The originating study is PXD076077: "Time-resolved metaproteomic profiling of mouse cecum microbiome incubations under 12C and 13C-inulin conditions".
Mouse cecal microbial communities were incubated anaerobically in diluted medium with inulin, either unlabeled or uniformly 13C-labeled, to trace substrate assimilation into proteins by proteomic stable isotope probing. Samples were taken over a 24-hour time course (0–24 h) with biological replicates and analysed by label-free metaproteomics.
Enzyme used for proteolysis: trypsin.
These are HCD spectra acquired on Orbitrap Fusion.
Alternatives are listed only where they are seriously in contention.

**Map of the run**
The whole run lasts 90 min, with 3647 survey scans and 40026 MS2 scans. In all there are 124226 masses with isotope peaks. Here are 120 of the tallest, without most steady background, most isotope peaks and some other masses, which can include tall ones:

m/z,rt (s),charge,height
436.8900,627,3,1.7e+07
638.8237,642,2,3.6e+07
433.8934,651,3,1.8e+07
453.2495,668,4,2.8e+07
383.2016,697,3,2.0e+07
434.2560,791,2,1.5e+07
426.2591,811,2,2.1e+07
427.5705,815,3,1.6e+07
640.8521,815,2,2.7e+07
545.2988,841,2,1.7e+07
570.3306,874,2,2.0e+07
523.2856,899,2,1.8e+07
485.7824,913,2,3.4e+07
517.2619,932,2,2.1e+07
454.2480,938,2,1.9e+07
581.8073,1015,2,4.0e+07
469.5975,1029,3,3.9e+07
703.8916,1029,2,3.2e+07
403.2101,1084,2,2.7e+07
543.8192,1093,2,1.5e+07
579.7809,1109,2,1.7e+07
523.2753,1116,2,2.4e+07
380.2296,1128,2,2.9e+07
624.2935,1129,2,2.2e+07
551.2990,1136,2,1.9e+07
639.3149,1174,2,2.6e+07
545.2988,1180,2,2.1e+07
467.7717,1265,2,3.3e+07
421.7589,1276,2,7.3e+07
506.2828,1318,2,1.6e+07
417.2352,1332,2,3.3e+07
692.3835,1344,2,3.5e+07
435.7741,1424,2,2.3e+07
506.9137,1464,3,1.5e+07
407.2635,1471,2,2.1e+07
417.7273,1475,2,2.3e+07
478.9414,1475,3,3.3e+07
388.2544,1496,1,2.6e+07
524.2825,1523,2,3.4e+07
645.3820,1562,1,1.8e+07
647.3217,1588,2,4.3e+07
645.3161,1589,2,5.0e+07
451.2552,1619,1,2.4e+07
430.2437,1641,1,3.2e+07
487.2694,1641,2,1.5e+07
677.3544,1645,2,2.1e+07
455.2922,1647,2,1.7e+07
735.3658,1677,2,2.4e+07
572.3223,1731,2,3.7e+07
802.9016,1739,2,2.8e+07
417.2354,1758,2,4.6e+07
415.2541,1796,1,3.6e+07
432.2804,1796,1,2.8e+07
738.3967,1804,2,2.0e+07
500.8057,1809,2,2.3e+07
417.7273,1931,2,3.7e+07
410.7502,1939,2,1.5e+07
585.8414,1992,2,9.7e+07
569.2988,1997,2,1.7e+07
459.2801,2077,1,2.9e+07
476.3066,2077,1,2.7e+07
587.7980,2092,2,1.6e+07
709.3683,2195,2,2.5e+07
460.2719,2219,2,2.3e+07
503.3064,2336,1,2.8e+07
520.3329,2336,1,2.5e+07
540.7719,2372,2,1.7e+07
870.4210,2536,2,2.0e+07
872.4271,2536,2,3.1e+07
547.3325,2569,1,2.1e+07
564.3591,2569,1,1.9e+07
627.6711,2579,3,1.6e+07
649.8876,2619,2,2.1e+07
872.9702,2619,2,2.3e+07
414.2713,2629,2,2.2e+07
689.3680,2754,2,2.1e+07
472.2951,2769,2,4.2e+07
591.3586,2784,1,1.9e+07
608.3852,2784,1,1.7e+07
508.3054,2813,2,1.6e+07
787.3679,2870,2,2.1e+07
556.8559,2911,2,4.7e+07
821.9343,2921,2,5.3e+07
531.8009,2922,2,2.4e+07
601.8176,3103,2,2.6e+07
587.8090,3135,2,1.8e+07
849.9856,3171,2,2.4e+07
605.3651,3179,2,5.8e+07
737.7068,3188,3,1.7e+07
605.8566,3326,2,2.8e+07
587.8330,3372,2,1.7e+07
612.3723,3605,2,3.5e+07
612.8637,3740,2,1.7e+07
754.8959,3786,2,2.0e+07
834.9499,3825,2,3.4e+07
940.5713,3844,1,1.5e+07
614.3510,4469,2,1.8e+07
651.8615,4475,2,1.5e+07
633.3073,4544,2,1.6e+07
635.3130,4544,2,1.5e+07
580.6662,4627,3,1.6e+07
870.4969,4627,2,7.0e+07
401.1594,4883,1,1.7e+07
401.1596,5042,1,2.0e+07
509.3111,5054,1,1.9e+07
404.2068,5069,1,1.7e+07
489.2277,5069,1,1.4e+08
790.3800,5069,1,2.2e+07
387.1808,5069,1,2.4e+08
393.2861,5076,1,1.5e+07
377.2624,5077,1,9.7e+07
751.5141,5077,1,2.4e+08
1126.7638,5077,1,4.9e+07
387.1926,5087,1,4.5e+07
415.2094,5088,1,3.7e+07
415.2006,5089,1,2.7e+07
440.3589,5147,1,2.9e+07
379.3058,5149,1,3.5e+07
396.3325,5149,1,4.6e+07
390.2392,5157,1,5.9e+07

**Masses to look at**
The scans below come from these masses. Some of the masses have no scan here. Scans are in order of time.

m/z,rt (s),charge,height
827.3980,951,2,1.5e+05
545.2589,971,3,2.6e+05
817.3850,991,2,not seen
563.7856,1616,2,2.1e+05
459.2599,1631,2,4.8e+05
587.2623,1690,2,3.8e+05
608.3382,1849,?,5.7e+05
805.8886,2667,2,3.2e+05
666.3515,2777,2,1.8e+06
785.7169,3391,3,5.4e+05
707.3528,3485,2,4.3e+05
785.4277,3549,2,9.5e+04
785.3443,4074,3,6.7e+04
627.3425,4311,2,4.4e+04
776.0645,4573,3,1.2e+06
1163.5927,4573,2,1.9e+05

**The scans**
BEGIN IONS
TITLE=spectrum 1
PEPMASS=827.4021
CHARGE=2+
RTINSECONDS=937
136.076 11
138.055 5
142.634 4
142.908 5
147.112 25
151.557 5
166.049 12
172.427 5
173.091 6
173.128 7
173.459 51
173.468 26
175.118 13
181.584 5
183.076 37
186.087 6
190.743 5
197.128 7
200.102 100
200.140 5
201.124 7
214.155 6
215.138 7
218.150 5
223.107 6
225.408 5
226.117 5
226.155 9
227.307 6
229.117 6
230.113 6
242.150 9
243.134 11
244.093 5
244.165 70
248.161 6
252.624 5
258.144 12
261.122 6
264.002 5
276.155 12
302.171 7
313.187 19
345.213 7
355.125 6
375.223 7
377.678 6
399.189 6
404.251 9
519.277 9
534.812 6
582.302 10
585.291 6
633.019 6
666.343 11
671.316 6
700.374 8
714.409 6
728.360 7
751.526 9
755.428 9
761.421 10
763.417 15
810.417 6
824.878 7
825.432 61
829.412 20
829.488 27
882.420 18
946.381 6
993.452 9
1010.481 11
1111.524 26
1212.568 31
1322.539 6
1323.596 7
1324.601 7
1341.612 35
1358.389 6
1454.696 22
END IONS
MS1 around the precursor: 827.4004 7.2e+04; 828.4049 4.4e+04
Identified fragments: 147.112 is y1+ | 183.076 is b2-NH3+ | 200.102 is b2+ | 258.144 is y2-H2O+ | 276.155 is y2+ | 313.187 is b3+ | 404.251 is y3+ | 519.277 is y4+ | 666.343 is y5+ | 671.316 is y11++ | 882.420 is y7+ | 993.452 is y8-NH3+ | 1010.481 is y8+ | 1111.524 is y9+ | 1212.568 is y10+ | 1323.596 is y11-H2O+ | 1324.601 is y11-NH3+ | 1341.612 is y11+ | 1454.696 is y12+
Leading candidate: AQIETTQSEFDKEK, very strong

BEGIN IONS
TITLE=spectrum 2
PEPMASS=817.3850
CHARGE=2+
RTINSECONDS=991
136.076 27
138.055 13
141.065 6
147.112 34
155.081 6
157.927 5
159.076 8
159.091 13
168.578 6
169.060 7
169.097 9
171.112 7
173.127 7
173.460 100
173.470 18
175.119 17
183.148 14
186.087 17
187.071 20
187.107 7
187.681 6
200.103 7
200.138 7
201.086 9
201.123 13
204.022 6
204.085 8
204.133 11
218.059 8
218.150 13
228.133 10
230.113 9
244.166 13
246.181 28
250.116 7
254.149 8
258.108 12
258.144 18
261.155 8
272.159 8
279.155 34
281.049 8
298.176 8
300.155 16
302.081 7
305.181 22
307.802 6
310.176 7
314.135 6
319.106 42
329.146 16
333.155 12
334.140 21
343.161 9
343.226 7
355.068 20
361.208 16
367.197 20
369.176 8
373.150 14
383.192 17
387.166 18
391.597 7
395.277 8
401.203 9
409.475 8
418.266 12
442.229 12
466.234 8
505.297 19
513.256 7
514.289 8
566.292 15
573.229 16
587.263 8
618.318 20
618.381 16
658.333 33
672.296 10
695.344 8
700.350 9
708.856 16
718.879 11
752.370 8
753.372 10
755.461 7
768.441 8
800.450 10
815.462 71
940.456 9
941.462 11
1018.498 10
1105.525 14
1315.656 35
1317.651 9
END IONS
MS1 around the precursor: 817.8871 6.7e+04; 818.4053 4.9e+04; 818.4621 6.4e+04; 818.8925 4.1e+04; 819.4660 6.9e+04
Identified fragments: 136.076 is imm. Y | 147.112 is y1+ | 218.059 is b2+ | 298.176 is int(PLS) | 300.155 is int(EVA) | 310.176 is y2+ | 319.106 is b3+ | 367.197 is y3+ | 466.234 is y8++ | 566.292 is y5+ | 658.333 is y12++ | 700.350 is y13-NH3++ | 708.856 is y13++ | 1018.498 is y9+ | 1105.525 is y10+ | 1315.656 is y12+
Leading candidate: C(+57.02)GTPLSSHEVAQGYK, very strong

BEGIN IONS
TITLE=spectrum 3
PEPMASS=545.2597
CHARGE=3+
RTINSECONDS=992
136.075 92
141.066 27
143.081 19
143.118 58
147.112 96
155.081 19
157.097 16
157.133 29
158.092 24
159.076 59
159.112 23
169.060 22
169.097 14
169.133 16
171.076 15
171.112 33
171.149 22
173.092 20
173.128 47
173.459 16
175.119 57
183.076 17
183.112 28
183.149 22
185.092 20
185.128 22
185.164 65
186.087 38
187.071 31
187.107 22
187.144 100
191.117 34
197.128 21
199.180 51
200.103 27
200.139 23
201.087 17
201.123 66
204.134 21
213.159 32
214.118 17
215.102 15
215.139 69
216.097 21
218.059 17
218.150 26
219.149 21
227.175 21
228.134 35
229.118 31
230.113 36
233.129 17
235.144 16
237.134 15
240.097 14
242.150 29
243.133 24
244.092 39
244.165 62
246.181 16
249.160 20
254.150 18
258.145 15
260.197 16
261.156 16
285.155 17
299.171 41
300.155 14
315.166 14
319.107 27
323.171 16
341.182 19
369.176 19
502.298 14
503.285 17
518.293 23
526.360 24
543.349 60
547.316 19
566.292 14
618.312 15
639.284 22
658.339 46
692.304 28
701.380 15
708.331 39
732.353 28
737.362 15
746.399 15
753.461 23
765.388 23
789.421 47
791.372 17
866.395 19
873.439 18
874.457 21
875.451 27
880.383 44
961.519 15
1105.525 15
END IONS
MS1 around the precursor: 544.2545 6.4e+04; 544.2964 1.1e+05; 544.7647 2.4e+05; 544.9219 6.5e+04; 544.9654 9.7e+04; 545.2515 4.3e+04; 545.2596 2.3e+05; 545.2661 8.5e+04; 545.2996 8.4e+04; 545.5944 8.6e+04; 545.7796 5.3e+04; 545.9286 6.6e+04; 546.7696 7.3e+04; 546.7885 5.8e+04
Same neutral mass as scan 2, at another charge and at about the same time. Recurring here: scan 2's b2+, b3+, y1+, y5+, y10+ and y12++.
Identified fragments: 136.075 is imm. Y | 147.112 is y1+ | 218.059 is b2+ | 319.107 is b3+ | 566.292 is y5+ | 658.339 is y12++ | 737.362 is y14++ | 1105.525 is y10+
Leading candidate: C(+57.02)GTPLSSHEVAQGYK, strong
Probably co-isolated: GGLAVGMENNK (2+, m/z 545.27): 228.134 is b3+ | 261.156 is y2+ | 299.171 is b4+ | 692.304 is y6+ | 791.372 is y7+

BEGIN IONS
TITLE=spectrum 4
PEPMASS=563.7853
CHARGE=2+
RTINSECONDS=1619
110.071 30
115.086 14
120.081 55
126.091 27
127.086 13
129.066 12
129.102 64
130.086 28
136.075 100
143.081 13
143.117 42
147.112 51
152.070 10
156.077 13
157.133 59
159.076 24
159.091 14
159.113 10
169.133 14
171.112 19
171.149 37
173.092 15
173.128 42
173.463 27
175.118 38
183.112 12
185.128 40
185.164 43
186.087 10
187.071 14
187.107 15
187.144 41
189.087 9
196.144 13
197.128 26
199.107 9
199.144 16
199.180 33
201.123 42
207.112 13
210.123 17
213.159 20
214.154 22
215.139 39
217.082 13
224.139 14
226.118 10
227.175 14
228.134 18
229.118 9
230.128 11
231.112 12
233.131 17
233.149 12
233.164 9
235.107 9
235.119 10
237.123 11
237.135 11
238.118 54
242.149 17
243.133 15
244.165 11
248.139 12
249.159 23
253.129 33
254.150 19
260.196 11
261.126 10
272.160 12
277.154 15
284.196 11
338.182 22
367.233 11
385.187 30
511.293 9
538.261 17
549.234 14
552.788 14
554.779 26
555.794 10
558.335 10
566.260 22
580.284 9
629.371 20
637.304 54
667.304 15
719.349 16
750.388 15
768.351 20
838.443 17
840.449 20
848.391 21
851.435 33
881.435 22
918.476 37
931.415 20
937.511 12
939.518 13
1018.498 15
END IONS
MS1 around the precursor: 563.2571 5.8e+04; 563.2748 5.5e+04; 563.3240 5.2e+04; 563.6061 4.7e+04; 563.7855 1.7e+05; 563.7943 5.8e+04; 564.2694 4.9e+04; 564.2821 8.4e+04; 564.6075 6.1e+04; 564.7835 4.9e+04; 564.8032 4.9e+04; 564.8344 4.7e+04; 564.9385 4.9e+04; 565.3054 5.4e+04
Identified fragments: 120.081 is imm. F | 136.075 is imm. Y | 175.118 is y1+ | 248.139 is a2+ | 554.779 is precursor-H2O++ | 580.284 is y4+ | 637.304 is y5+ | 750.388 is y6+ | 851.435 is y7+
Leading candidate: QFTIGYQNR, very strong

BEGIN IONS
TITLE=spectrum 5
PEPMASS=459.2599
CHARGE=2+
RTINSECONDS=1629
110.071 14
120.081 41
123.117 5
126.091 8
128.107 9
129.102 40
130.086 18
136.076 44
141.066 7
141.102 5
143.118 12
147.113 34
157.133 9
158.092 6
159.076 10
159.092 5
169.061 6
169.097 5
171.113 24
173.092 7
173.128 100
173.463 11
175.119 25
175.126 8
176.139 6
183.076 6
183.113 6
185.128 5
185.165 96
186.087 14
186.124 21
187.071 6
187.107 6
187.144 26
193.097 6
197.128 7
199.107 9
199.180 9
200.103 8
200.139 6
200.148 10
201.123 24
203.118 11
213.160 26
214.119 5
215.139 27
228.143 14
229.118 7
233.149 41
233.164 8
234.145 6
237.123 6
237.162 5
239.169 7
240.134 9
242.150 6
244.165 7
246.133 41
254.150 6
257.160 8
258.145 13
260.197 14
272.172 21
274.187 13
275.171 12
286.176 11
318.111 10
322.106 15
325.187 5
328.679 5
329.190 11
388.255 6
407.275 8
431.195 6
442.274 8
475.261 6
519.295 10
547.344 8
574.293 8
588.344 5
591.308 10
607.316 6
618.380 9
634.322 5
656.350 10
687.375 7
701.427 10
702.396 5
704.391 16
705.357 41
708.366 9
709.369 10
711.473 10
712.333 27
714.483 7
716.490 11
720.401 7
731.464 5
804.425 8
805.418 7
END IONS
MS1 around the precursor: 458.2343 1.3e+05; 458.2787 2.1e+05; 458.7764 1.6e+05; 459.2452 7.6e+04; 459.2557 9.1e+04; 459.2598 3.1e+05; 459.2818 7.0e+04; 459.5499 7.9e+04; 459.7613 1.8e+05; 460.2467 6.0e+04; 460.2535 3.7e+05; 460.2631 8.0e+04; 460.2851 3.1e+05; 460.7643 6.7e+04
Identified fragments: 129.102 is y1-H2O+ | 130.086 is y1-NH3+ | 147.113 is y1+ | 185.165 is a2+ | 213.160 is b2+ | 257.160 is y2-H2O+ | 258.145 is y2-NH3+ | 275.171 is y2+ | 388.255 is y3+ | 519.295 is y4+ | 634.322 is y5+ | 705.357 is y6+ | 804.425 is y7+
Leading candidate: LVADMLQK, very strong

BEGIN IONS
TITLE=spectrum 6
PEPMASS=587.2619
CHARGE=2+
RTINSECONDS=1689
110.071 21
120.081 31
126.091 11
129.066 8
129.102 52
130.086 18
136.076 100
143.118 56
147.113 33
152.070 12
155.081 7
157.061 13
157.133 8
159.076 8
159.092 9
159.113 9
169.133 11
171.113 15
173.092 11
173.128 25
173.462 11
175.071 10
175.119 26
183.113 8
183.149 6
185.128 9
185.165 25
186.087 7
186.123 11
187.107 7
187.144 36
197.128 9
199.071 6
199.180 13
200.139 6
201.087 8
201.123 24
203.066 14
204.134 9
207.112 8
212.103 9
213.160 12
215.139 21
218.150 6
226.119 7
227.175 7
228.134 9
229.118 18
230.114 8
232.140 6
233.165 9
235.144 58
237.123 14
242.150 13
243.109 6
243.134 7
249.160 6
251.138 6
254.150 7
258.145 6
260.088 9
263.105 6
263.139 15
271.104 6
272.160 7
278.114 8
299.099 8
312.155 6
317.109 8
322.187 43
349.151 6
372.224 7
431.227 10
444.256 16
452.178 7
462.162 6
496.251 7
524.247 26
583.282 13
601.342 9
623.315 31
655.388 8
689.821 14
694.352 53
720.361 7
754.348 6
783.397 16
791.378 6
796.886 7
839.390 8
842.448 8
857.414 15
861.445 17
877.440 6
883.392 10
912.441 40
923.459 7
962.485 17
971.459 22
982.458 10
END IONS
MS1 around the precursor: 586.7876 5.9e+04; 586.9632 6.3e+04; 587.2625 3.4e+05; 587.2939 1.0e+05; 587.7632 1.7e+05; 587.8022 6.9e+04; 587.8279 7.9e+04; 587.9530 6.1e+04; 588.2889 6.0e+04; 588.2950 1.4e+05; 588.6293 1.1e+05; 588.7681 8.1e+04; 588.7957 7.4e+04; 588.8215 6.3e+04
Identified fragments: 120.081 is imm. F | 136.076 is imm. Y | 175.071 is a2+ | 175.119 is y1+ | 203.066 is b2+ | 258.145 is int(AVS) | 260.088 is b3+ | 278.114 is int(GGY) | 299.099 is b4-H2O+ | 317.109 is b4+ | 322.187 is y2+ | 349.151 is int(GGYA) | 462.162 is b5-H2O+ | 524.247 is y4+ | 623.315 is y5+ | 694.352 is y6+ | 857.414 is y7+ | 971.459 is y9+
Leading candidate: SDGGYAVSDFR, very strong

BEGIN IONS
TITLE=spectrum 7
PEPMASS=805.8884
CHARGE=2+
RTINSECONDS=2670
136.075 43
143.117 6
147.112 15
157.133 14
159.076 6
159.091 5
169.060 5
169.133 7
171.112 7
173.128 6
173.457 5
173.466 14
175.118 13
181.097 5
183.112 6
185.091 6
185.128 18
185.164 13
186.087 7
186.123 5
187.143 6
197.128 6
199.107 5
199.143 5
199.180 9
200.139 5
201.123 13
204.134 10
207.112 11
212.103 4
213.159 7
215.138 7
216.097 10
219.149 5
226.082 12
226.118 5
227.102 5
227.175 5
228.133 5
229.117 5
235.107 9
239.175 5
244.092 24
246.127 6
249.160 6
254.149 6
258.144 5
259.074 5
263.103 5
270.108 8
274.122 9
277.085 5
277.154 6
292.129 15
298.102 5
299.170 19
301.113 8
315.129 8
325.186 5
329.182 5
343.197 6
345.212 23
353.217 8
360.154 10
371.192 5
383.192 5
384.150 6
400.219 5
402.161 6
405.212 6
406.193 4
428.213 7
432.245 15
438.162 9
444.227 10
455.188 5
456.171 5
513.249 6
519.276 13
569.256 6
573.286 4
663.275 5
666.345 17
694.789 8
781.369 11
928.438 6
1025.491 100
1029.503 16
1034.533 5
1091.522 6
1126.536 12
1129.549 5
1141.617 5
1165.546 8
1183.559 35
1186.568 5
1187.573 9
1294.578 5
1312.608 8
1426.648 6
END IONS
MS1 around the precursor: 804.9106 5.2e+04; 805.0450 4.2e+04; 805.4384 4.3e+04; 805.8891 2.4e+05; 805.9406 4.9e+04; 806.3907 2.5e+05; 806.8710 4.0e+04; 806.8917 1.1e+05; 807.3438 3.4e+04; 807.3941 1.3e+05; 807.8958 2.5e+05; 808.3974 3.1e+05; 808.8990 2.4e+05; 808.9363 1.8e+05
Identified fragments: 147.112 is y1+ | 157.133 is a2+ | 185.128 is b2+ | 299.170 is b3+ | 301.113 is int(NEG) | 315.129 is int(ANE) | 345.212 is y3+ | 360.154 is int(PFD) | 400.219 is a4+ | 402.161 is int(NEGT) | 428.213 is b4+ | 432.245 is y4+ | 513.249 is y9++ | 519.276 is y5+ | 569.256 is b6-NH3+ | 666.345 is y6+ | 781.369 is y7+ | 928.438 is y8+ | 1025.491 is y9+ | 1126.536 is y10+ | 1165.546 is y11-H2O+ | 1183.559 is y11+ | 1312.608 is y12+ | 1426.648 is y13+
Leading candidate: IANEGTPFDFSSPTK, very strong

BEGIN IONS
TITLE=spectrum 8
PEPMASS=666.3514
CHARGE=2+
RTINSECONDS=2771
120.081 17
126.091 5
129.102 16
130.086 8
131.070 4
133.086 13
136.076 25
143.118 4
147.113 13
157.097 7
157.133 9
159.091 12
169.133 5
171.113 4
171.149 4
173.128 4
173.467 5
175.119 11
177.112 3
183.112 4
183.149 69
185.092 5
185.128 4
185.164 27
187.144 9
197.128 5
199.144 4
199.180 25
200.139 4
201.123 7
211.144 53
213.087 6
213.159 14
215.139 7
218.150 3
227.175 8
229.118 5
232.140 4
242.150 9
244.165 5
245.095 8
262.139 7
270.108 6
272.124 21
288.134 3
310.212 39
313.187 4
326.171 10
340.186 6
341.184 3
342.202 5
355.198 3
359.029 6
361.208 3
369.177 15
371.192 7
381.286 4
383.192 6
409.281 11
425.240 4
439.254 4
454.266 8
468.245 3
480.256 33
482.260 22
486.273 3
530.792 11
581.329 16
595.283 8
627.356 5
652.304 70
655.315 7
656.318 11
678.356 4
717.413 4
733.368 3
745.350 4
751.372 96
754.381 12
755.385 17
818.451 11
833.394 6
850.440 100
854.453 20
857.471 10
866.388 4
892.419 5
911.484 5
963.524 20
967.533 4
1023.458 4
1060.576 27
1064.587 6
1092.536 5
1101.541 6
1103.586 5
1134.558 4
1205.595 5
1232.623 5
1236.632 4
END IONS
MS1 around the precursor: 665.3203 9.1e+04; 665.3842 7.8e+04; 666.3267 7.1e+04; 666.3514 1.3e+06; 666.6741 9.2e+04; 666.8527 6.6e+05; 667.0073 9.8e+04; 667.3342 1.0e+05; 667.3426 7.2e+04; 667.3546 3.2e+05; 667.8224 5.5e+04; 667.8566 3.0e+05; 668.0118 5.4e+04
Identified fragments: 120.081 is imm. F | 129.102 is a2+ | 157.097 is b2+ | 171.149 is int(VV-CO) | 175.119 is y1+ | 183.149 is int(PI-CO) | 185.092 is int(DP-CO) | 185.164 is int(IV-CO) | 199.144 is int(VV) | 211.144 is int(PI) | 213.087 is int(DP) | 213.159 is int(IV) | 232.140 is y2+ | 270.108 is int(GDP) | 272.124 is b3+ | 310.212 is int(PIV) | 326.171 is int(DPI) | 341.184 is a4+ | 369.177 is b4+ | 371.192 is int(VVGD) | 383.192 is int(GDPI) | 409.281 is int(PIVV) | 425.240 is int(DPIV) | 454.266 is a5+ | 480.256 is y4+ | 482.260 is b5+ | 530.792 is y10++ | 581.329 is b6+ | 595.283 is y5+ | 652.304 is y6+ | 733.368 is y7-H2O+ | 751.372 is y7+ | 850.440 is y8+ | 963.524 is y9+ | 1060.576 is y10+ | 1232.623 is y12+
Leading candidate: VGDPIVVGDTFGR, very strong

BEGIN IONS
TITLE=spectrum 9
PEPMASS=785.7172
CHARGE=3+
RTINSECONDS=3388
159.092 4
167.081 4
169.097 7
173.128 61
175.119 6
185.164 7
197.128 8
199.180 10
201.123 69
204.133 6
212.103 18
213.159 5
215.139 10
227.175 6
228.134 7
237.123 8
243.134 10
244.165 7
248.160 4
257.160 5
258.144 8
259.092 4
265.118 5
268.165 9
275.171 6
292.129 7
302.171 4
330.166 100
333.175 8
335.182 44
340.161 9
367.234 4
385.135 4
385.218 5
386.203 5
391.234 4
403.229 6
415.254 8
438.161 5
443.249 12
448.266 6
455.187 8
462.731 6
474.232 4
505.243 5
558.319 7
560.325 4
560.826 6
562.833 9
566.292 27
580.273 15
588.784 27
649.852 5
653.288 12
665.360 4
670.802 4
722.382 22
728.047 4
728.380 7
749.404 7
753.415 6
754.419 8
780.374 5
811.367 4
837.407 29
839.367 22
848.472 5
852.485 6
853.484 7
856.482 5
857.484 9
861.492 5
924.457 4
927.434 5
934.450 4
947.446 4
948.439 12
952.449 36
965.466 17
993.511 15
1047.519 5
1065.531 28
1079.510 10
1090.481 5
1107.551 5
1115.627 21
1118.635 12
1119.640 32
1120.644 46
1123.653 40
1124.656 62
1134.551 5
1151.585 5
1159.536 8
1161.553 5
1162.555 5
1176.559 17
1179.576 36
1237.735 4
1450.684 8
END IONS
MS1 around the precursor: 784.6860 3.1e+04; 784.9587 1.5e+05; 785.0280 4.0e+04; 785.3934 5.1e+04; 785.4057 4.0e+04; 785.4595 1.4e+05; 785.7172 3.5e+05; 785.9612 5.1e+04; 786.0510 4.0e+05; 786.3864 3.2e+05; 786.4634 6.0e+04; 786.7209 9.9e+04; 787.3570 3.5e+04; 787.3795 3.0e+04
Identified fragments: 159.092 is imm. W | 257.160 is y2-H2O+ | 258.144 is y2-NH3+ | 275.171 is y2+ | 340.161 is int(PNQ) | 385.135 is b4-H2O+ | 385.218 is y3-H2O+ | 386.203 is y3-NH3+ | 403.229 is y3+ | 455.187 is int(PNQD) | 474.232 is y8-H2O++ | 566.292 is y4+ | 580.273 is y10-NH3++ | 588.784 is y10++ | 653.288 is b6+ | 665.360 is y5+ | 722.382 is y6+ | 811.367 is a7+ | 837.407 is y7+ | 839.367 is b7+ | 924.457 is a8+ | 948.439 is y8-NH3+ | 952.449 is b8+ | 965.466 is y8+ | 1047.519 is b9-H2O+ | 1065.531 is b9+ | 1079.510 is y9+ | 1151.585 is a10+ | 1159.536 is y10-NH3+ | 1162.555 is b10-NH3+ | 1176.559 is y10+ | 1179.576 is b10+
Leading candidate: DGTEIHWIINPNQDGVYQQK, very strong

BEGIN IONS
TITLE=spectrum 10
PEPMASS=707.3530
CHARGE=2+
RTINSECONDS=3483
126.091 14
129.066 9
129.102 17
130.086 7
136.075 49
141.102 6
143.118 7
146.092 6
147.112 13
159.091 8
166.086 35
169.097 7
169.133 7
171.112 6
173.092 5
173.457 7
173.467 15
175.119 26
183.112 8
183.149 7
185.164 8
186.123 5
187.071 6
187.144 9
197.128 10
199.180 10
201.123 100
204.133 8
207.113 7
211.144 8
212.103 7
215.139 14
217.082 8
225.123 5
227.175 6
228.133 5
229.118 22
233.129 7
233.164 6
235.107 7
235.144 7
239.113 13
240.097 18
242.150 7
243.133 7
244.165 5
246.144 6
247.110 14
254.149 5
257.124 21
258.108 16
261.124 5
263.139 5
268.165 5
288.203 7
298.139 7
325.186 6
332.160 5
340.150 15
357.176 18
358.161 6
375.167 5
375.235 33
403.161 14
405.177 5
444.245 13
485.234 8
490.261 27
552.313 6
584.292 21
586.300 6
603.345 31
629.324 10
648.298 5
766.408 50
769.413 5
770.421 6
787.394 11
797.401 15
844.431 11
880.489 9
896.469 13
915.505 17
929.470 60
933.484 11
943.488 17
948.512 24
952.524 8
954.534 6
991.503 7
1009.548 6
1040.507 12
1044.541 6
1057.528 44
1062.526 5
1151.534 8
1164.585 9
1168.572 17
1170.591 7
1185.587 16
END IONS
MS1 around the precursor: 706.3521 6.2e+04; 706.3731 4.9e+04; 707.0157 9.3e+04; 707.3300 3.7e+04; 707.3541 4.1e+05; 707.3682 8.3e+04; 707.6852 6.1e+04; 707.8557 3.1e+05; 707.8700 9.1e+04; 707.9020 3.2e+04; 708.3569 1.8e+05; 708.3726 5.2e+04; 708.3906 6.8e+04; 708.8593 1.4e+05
Identified fragments: 136.075 is imm. Y | 175.119 is y1+ | 201.123 is a2+ | 229.118 is b2+ | 242.150 is int(IQ) | 257.124 is int(QQ) | 288.203 is y2+ | 340.150 is b3-NH3+ | 357.176 is b3+ | 375.235 is y3+ | 485.234 is b4+ | 490.261 is y4+ | 584.292 is y9-H2O++ | 603.345 is y5+ | 648.298 is b5+ | 766.408 is y6+ | 929.470 is y7+ | 1040.507 is y8-NH3+ | 1057.528 is y8+ | 1168.572 is y9-NH3+ | 1185.587 is y9+
Leading candidate: DIQQYYLDSLR, very strong

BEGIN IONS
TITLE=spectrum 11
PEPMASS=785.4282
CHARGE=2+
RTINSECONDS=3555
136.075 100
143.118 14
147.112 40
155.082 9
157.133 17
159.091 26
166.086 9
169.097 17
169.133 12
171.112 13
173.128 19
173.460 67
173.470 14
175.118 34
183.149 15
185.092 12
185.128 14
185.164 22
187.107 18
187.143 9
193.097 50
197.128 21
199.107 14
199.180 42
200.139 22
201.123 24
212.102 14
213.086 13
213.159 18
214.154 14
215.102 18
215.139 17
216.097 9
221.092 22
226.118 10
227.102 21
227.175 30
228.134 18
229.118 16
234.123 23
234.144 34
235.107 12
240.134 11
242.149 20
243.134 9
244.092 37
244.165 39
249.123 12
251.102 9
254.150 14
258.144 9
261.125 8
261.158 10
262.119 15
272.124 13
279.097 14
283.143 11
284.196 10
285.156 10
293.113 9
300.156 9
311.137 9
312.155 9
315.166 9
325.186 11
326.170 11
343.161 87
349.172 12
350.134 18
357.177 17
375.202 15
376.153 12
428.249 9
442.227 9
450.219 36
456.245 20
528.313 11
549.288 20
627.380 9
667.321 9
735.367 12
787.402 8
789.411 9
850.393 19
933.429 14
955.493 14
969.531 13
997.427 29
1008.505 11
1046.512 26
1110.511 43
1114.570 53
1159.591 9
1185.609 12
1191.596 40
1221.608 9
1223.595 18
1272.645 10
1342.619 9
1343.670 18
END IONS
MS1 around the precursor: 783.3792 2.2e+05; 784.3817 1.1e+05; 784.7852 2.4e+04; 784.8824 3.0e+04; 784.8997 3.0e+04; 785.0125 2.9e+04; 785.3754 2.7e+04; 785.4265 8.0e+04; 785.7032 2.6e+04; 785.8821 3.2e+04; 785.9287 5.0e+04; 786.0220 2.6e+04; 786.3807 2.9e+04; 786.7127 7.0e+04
Identified fragments: 175.118 is y1+ | 199.180 is a2+ | 227.175 is b2+ | 284.196 is b3+ | 1114.570 is y10+ | 1185.609 is y11+ | 1343.670 is y13+
Leading candidate: ILGTAPSVIDLAEDR, weak

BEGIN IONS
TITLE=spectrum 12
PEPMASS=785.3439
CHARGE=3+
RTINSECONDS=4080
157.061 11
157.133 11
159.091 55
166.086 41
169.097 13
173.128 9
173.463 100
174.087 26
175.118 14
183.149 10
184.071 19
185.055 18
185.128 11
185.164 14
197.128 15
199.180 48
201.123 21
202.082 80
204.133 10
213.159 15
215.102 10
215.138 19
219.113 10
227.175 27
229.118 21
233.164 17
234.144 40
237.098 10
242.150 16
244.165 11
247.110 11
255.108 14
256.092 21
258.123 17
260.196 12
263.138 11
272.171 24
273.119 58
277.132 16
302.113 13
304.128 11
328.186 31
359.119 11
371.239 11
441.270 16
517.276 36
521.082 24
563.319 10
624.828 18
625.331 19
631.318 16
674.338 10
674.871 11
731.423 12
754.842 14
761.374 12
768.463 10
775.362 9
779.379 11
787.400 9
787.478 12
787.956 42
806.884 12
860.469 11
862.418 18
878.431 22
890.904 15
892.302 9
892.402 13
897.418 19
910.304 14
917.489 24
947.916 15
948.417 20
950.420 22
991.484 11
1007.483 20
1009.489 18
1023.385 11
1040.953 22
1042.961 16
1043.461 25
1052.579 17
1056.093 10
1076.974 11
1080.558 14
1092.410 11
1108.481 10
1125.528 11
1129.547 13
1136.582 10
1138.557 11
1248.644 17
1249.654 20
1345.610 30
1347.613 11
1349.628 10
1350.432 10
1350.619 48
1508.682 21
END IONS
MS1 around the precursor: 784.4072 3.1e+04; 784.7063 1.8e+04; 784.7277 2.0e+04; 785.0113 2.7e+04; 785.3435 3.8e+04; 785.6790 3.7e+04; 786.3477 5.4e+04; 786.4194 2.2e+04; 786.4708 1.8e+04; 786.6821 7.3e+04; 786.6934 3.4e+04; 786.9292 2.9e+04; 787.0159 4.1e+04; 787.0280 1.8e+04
Identified fragments: 159.091 is imm. W | 174.087 is a2+ | 184.071 is b2-H2O+ | 185.055 is b2-NH3+ | 202.082 is b2+ | 234.144 is y2+ | 255.108 is b3-H2O+ | 256.092 is b3-NH3+ | 273.119 is b3+ | 517.276 is y4+ | 631.318 is y5+ | 754.842 is y12++ | 897.418 is y7+ | 947.916 is y16++ | 948.417 is y16++ isotope | 1040.953 is y17++ | 1125.528 is y9+ | 1345.610 is y11+ | 1508.682 is y12+
Leading candidate: NSAWDGDVYGYLDHENPWSK selected as M+1, very strong

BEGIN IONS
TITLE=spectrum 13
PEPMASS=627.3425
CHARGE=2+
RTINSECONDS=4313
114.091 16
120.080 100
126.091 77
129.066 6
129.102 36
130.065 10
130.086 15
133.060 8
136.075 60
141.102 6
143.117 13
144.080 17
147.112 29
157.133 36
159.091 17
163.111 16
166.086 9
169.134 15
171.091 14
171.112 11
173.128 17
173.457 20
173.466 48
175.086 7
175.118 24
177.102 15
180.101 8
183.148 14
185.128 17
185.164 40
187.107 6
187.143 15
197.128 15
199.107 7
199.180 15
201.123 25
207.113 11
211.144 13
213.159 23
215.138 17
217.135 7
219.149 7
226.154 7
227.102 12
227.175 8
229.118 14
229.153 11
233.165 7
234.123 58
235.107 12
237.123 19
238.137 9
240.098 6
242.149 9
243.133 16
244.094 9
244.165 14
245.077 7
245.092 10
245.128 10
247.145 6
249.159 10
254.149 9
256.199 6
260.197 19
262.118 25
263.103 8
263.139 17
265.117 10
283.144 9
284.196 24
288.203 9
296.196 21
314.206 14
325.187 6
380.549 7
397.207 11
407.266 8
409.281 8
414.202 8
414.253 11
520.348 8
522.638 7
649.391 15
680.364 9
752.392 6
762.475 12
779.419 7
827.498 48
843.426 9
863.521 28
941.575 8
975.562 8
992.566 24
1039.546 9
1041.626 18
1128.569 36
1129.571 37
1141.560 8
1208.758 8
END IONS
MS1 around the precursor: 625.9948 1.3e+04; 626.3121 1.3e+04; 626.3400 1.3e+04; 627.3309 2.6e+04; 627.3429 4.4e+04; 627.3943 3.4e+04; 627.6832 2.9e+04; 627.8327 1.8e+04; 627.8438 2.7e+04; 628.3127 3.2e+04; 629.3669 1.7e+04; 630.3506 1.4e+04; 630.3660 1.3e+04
Identified fragments: 120.080 is imm. F | 129.102 is y1-H2O+ | 130.086 is y1-NH3+ | 147.112 is y1+ | 234.123 is a2+ | 245.092 is b2-NH3+ | 260.197 is y2+ | 262.118 is b2+ | 407.266 is y3+ | 520.348 is y4+ | 649.391 is y5+ | 762.475 is y6+ | 863.521 is y7+ | 992.566 is y8+
Leading candidate: NFETIELFIK, very strong

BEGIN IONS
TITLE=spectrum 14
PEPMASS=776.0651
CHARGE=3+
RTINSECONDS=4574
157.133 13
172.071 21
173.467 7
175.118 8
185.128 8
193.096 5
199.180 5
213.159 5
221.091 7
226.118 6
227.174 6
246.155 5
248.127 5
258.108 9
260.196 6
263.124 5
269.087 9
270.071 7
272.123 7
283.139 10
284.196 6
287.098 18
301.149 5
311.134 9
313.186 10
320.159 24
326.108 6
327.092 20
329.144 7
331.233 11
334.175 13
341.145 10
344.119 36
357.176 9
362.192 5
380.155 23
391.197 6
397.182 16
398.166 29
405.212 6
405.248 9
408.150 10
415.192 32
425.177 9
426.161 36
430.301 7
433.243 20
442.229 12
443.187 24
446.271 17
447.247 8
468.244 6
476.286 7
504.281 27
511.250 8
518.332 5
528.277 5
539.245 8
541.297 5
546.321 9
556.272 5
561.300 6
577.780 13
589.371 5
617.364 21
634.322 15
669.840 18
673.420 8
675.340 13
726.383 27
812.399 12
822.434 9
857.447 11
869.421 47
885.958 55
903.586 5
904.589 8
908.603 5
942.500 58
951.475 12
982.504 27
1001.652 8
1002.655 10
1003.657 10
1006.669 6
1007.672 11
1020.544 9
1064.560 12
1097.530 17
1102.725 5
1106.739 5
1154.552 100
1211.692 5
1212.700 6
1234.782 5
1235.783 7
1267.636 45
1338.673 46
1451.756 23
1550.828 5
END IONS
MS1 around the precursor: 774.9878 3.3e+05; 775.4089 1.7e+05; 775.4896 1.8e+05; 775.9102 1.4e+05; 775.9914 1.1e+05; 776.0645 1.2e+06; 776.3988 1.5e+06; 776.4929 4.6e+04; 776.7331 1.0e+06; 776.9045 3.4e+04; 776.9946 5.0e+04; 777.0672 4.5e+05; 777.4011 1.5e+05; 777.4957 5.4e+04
Identified fragments: 157.133 is int(LA-CO) | 172.071 is b2+ | 175.118 is y1+ | 185.128 is int(LA) | 193.096 is int(GY-CO) | 213.159 is int(VI) | 221.091 is int(GY) | 246.155 is y2+ | 269.087 is b3-H2O+ | 270.071 is b3-NH3+ | 272.123 is int(DGV) | 284.196 is int(VLA) | 287.098 is b3+ | 320.159 is int(GYV) | 326.108 is b4-H2O+ | 327.092 is b4-NH3+ | 329.144 is int(GDGV) | 334.175 is int(IGY) | 344.119 is b4+ | 357.176 is int(AIGD) | 415.192 is a5+ | 425.177 is b5-H2O+ | 426.161 is b5-NH3+ | 433.243 is int(VIGY) | 443.187 is b5+ | 446.271 is y4+ | 528.277 is a6+ | 539.245 is b6-NH3+ | 556.272 is b6+ | 561.300 is y5+ | 577.780 is y11++ | 634.322 is y12++ | 669.840 is y13++ | 675.340 is y6+ | 726.383 is y14++ | 812.399 is y7+ | 857.447 is y16++ | 869.421 is y8+ | 885.958 is y17++ | 942.500 is y18++ | 982.504 is y9+ | 1020.544 is y20++ | 1097.530 is y10+ | 1154.552 is y11+ | 1267.636 is y12+ | 1338.673 is y13+ | 1451.756 is y14+ | 1550.828 is y15+
Leading candidate: NGDGVIGYVLAIGDIGHNDSIAR, very strong

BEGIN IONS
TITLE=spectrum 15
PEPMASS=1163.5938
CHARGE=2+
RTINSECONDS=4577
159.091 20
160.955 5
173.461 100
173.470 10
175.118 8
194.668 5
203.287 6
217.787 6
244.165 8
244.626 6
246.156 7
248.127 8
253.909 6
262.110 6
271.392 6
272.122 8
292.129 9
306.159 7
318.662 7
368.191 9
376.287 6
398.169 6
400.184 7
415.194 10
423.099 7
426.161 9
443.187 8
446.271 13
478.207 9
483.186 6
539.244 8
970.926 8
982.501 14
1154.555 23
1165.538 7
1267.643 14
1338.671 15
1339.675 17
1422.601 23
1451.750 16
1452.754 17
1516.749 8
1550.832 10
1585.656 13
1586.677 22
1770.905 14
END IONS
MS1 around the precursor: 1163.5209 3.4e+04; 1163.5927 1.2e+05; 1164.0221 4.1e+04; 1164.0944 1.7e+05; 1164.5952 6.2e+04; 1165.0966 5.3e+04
The same neutral mass as scan 14, in a different charge state and at about the same time. Shared peaks include that scan's y2+, y4+, y9+, y11+, y12+, y13+, y14+ and y15+.
Identified fragments: 175.118 is y1+ | 246.156 is y2+ | 272.122 is int(DGV) | 415.194 is a5+ | 426.161 is b5-NH3+ | 443.187 is b5+ | 446.271 is y4+ | 539.244 is b6-NH3+ | 982.501 is y9+ | 1154.555 is y11+ | 1267.643 is y12+ | 1338.671 is y13+ | 1339.675 is y13+ isotope | 1451.750 is y14+ | 1452.754 is y14+ isotope | 1550.832 is y15+ | 1770.905 is y17+
Leading candidate: NGDGVIGYVLAIGDIGHNDSIAR, very strong

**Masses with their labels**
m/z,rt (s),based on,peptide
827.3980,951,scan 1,AQIETTQSEFDKEK
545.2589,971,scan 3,C(+57.02)GTPLSSHEVAQGYK
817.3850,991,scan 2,C(+57.02)GTPLSSHEVAQGYK
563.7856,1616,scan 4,QFTIGYQNR
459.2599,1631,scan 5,LVADMLQK
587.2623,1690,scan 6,SDGGYAVSDFR
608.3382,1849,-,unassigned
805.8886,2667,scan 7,IANEGTPFDFSSPTK
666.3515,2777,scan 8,VGDPIVVGDTFGR
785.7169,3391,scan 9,DGTEIHWIINPNQDGVYQQK
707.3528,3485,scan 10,DIQQYYLDSLR
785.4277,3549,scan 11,ILGTAPSVIDLAEDR (only a guess)
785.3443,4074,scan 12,NSAWDGDVYGYLDHENPWSK selected as M+1
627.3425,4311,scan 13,NFETIELFIK
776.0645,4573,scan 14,NGDGVIGYVLAIGDIGHNDSIAR
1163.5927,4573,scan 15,NGDGVIGYVLAIGDIGHNDSIAR